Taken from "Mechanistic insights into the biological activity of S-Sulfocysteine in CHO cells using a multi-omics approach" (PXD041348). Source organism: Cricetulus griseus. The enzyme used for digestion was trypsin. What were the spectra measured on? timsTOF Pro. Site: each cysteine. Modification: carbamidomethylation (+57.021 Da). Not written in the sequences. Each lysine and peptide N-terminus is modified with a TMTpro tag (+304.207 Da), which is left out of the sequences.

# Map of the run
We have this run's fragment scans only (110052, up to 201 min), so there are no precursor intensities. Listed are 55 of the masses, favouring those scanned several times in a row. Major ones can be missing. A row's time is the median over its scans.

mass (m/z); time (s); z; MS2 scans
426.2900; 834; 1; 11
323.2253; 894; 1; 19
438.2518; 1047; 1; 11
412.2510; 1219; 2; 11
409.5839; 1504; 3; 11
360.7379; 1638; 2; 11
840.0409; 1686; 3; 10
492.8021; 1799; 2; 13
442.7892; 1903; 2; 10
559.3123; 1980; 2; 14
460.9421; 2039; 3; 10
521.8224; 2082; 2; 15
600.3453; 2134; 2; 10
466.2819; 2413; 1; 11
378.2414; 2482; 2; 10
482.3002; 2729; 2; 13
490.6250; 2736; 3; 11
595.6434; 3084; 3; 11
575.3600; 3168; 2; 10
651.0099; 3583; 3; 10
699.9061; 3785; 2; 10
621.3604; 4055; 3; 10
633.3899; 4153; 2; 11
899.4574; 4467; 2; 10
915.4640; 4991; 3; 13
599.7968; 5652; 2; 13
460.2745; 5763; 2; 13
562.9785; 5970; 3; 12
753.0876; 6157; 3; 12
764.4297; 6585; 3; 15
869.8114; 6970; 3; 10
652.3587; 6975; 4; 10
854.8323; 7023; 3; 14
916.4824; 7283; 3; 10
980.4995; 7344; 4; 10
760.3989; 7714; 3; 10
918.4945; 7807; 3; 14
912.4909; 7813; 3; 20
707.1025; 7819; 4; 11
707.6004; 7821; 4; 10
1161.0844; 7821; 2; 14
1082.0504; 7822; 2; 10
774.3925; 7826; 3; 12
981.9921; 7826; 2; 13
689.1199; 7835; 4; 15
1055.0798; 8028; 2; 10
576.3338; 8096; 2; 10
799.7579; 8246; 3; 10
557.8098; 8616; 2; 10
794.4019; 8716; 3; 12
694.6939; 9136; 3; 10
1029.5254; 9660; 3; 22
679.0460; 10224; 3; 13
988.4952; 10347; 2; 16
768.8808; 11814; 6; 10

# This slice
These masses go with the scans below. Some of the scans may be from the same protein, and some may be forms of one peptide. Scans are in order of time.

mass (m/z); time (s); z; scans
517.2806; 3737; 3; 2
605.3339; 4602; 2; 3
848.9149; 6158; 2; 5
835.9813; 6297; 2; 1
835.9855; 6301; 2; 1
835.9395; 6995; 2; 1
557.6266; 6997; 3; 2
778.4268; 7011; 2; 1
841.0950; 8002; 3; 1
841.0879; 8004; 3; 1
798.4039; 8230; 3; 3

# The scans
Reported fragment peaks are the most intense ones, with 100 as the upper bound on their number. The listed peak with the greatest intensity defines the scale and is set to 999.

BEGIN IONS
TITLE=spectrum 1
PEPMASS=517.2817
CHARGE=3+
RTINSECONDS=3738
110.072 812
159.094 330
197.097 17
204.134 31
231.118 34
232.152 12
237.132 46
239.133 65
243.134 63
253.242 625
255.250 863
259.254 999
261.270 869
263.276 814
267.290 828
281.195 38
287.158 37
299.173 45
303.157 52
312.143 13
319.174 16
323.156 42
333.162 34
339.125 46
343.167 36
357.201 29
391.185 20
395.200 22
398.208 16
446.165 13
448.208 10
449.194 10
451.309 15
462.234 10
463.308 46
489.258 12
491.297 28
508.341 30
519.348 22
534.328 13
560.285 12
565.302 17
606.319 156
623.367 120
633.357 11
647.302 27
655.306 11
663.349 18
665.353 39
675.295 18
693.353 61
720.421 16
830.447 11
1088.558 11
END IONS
Hits:
#1 WDSHPDGK (99%)
Peak assignments: 110.07 is imm. H; 159.09 is imm. W; 606.32 is b2; 623.37 is y3; 693.35 is b3; 665.35 is a3; 508.34 is y2; 491.30 is b1; 720.42 is y4

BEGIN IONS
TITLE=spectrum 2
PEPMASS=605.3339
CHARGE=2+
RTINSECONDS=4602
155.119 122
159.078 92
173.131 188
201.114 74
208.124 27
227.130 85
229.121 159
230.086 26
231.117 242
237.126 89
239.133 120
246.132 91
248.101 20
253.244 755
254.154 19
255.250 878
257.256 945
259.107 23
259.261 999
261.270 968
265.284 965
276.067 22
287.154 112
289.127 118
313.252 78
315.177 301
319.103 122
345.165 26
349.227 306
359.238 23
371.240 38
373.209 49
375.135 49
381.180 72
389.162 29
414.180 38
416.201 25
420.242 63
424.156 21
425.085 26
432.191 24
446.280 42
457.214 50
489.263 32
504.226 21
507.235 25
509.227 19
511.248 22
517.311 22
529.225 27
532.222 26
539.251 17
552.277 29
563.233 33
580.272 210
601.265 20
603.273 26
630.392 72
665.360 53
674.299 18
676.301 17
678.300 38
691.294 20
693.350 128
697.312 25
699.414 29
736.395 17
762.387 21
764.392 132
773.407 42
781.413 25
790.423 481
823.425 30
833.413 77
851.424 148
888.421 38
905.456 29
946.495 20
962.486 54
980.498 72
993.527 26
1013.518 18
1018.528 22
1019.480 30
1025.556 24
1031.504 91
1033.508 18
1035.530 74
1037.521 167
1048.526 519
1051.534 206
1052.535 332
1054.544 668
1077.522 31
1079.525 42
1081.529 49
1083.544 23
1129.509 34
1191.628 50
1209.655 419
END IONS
Hits:
#1 DCLASIAR (90%)
Peak assignments: 790.42 is y7; 1209.66 is prec; 580.27 is b2; 851.42 is b5; 764.39 is b4; 693.35 is b3; 833.41 is b5-H2O; 1035.53 is b7; 630.39 is y6; 420.24 is b1; 665.36 is a3; 773.41 is y7-NH3; 446.28 is y4; 823.43 is a5; 552.28 is a2; 359.24 is y3; 517.31 is y5; 946.50 is b6-H2O; 736.40 is a4

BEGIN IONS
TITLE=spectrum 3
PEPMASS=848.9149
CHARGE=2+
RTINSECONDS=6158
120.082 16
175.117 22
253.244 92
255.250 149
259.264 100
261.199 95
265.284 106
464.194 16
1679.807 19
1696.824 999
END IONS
Hits:
#1 LEVNFNPDCER (60%)
Peak assignments: 1696.82 is prec; 175.12 is y1; 464.19 is y3; 120.08 is imm. F

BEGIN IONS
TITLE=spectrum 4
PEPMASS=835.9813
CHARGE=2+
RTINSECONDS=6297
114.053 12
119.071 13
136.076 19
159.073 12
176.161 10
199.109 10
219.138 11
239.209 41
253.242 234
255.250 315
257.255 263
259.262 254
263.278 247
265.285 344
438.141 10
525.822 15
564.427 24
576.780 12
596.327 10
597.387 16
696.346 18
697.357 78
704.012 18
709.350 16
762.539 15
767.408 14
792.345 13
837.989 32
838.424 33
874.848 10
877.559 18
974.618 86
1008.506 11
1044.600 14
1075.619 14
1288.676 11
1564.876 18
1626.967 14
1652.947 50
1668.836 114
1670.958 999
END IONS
Hits:
#1 NYDPDVVLK (65%)
Peak assignments: 1670.96 is prec; 974.62 is y6; 697.36 is b3; 136.08 is imm. Y; 877.56 is y5; 762.54 is y4; 1008.51 is b6

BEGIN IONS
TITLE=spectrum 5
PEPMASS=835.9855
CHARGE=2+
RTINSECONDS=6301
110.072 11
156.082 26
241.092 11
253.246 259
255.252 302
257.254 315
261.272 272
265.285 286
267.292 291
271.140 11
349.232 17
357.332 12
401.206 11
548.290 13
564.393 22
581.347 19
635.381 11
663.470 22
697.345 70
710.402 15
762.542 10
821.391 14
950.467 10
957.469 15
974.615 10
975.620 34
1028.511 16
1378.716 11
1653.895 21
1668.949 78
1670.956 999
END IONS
Hits:
#1 NYDPDVVLK (85%)
Peak assignments: 1670.96 is prec; 697.35 is b3; 663.47 is y3; 762.54 is y4; 974.62 is y6

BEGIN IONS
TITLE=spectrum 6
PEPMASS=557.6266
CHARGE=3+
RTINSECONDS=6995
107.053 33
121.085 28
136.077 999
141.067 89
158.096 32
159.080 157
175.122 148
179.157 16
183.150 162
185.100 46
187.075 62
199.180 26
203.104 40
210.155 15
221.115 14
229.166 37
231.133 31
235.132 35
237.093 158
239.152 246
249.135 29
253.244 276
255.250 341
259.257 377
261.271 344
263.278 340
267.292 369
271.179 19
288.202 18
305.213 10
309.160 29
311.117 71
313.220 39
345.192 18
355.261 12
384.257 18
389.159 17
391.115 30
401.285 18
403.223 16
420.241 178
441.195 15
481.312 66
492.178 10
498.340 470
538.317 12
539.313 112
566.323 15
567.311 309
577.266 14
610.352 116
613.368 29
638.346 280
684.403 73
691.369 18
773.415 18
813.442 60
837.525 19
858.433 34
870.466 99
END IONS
Hits:
#1 DFAYGEADPLIR (99%)
Peak assignments: 136.08 is imm. Y; 498.34 is y4; 567.31 is b2; 638.35 is b3; 420.24 is b1; 175.12 is y1; 610.35 is a3; 539.31 is a2; 870.47 is y8; 684.40 is y6; 481.31 is y4-NH3; 813.44 is y7; 858.43 is b5; 613.37 is y5; 271.18 is y2-NH3; 401.29 is y3; 384.26 is y3-NH3; 288.20 is y2; 305.21 is whole tag

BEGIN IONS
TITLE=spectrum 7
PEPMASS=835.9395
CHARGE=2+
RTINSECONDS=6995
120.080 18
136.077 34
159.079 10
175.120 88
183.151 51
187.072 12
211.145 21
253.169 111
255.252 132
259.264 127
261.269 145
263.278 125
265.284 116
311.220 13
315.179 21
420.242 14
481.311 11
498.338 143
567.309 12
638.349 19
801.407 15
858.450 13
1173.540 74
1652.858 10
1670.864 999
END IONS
Same neutral mass as scan 6, at another charge and at about the same time. Shared peaks include scan 6's b1, b2, b3, y1 and y4.
Hits:
#1 DFAYGEADPLIR (99%)
Peak assignments: 1670.86 is prec; 498.34 is y4; 175.12 is y1; 1173.54 is b8; 136.08 is imm. Y; 638.35 is b3; 120.08 is imm. F; 801.41 is b4; 420.24 is b1; 567.31 is b2; 481.31 is y4-NH3

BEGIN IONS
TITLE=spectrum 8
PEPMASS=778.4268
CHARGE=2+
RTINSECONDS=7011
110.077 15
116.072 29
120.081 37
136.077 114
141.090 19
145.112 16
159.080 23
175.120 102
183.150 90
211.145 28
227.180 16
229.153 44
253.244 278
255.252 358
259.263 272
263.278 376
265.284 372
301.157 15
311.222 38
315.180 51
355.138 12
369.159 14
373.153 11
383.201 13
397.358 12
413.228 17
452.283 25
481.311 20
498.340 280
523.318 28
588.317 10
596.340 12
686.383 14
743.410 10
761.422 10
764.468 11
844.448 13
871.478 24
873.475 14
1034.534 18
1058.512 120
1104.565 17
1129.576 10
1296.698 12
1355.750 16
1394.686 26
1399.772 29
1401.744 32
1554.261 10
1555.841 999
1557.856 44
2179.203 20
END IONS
Against scan 6, the neutral mass is about 115.02 Da lighter. The peaks in common include that scan's y1 and y4. Moved by the same mass: scan 6's b2 to 452.28 (b1 here), b3 to 523.32 (b2 here), b5 to 743.41 (b4 here).
Hits:
#1 FAYGEADPLIR (99%)
Peak assignments: 1555.84 is prec; 498.34 is y4; 1058.51 is b7; 136.08 is imm. Y; 175.12 is y1; 120.08 is imm. F; 523.32 is b2; 452.28 is b1; 481.31 is y4-NH3; 1104.57 is y10; 686.38 is b3; 596.34 is y5-NH3; 743.41 is b4

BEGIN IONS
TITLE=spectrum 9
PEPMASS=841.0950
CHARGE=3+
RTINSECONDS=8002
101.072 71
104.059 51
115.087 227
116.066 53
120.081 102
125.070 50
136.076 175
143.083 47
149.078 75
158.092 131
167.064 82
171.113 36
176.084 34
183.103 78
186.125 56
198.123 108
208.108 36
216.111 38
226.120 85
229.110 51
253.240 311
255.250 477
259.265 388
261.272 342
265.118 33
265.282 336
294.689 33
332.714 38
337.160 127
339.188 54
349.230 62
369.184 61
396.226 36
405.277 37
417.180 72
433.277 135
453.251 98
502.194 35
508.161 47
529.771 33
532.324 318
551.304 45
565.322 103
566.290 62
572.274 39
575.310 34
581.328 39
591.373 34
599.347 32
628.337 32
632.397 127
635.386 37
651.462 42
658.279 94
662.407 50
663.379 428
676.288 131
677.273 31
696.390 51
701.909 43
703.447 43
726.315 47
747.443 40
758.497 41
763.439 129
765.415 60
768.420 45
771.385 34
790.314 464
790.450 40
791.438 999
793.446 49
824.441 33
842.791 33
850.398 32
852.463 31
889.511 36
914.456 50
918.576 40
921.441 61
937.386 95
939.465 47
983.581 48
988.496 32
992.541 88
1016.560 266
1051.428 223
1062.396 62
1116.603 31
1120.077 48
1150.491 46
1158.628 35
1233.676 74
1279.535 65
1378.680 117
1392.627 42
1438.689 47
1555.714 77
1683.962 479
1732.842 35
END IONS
Hits:
#1 QVMQPQILEVNFNPDCER (90%)
Peak assignments: 791.44 is b4; 790.31 is y6; 663.38 is b3; 1016.56 is b6; 1051.43 is y8; 433.28 is b1; 158.09 is y1-NH3; 120.08 is imm. F; 937.39 is y7; 101.07 is imm. Q; 1279.54 is y10; 921.44 is y15-NH3^2; 1150.49 is y9; 1392.63 is y11; 581.33 is internal PQILE; 635.39 is a3; 405.28 is a1

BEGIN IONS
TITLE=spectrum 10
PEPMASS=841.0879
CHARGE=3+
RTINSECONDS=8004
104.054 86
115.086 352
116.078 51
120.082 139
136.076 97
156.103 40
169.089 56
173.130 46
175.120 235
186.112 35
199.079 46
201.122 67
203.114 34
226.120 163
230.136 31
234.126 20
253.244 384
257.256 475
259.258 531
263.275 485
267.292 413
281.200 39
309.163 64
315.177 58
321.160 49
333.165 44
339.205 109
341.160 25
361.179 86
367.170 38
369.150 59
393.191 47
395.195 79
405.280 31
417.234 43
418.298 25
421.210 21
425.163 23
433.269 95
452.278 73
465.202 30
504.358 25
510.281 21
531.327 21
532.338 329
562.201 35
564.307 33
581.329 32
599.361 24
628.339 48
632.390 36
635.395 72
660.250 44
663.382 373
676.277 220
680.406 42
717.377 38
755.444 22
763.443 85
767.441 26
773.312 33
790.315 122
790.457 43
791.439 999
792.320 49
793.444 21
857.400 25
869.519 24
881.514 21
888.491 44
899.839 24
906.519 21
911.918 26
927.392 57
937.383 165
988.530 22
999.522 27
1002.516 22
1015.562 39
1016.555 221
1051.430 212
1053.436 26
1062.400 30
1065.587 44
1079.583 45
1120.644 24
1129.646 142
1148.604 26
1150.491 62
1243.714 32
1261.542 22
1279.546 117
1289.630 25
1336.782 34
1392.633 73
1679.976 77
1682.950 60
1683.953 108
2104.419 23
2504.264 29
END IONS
Same precursor as scan 9 and at about the same time. The peaks in common include that scan's b4, b6, y6, y7, y8, y9, y10 and y11.
Hits:
#1 QVMQPQILEVNFNPDCER (99%)
Peak assignments: 791.44 is b4; 663.38 is b3; 532.34 is b2; 175.12 is y1; 1016.56 is b6; 676.28 is y5; 1051.43 is y8; 937.38 is y7; 226.12 is internal QP; 1129.65 is b7; 120.08 is imm. F; 790.32 is y6; 1279.55 is y10; 339.21 is internal PQI; 433.27 is b1; 104.05 is imm. M; 763.44 is a4; 1392.63 is y11; 635.40 is a3; 1150.49 is y9; 888.49 is b5; 562.20 is y4-NH3; 581.33 is internal PQILE; 405.28 is a1; 999.52 is b6-NH3; 857.40 is y14-NH3^2; 1261.54 is y10-H2O

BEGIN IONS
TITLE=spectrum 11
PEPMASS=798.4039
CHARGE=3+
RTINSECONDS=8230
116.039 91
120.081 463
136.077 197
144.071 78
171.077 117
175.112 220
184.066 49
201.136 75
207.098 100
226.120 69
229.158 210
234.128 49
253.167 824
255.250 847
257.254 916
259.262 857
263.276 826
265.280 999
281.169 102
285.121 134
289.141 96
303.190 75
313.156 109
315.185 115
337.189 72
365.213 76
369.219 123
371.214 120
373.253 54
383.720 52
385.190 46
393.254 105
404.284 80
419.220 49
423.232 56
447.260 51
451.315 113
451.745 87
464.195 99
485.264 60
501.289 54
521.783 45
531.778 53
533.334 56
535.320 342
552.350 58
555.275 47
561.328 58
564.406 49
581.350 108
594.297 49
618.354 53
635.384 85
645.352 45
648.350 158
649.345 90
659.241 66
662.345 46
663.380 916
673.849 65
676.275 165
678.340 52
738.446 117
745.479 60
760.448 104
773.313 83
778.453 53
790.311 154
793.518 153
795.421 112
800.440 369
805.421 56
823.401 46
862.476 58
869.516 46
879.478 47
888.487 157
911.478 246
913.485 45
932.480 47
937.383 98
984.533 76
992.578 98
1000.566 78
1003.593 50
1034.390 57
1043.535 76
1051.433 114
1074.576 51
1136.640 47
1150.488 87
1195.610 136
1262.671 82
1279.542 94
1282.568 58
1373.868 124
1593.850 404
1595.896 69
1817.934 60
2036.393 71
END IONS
Against scan 10, the neutral mass is about 128.05 Da lighter. The peaks in common include that scan's y5, y6, y7, y8, y9 and y10. Shifted by that mass: scan 10's b2 to 404.28 (b1 here), b3 to 535.32 (b2 here), b4 to 663.38 (b3 here), b5 to 760.45 (b4 here), b6 to 888.49 (b5 here).
Hits:
#1 VMQPQILEVNFNPDCER (99%)
Peak assignments: 663.38 is b3; 120.08 is imm. F; 535.32 is b2; 676.28 is y5; 888.49 is b5; 790.31 is y6; 1051.43 is y8; 760.45 is b4; 464.20 is y3; 937.38 is y7; 1279.54 is y10; 1150.49 is y9; 635.38 is a3; 404.28 is b1; 144.07 is y2-NH3^2; 984.53 is b6-NH3; 659.24 is y5-NH3; 1034.39 is y8-NH3

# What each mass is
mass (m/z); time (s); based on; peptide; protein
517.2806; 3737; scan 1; WDSHPDGK; Ttll12
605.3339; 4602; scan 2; DCLASIAR; Ttll12
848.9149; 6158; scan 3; LEVNFNPDCER (uncertain); Ttll12, if the peptide is right
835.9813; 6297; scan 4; NYDPDVVLK (uncertain); Ttll12, if the peptide is right
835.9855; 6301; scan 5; NYDPDVVLK; Ttll12
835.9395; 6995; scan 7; DFAYGEADPLIR; Ttll12
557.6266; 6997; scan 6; DFAYGEADPLIR; Ttll12
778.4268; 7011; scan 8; FAYGEADPLIR; Ttll12
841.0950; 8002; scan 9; QVMQPQILEVNFNPDCER; Ttll12
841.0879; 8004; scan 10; QVMQPQILEVNFNPDCER; Ttll12
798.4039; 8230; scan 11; VMQPQILEVNFNPDCER; Ttll12

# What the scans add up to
- Scans 1, 2, 5, 6, 7, 8, 9, 10 and 11: 7 peptides of Tubulin tyrosine ligase-like family, member 12 (Ttll12, G3HXU0). These scans cover residues 252-263, 380-387, 527-535 and 600-625 of its 655 residues. Scans 3 and 4 may belong here too.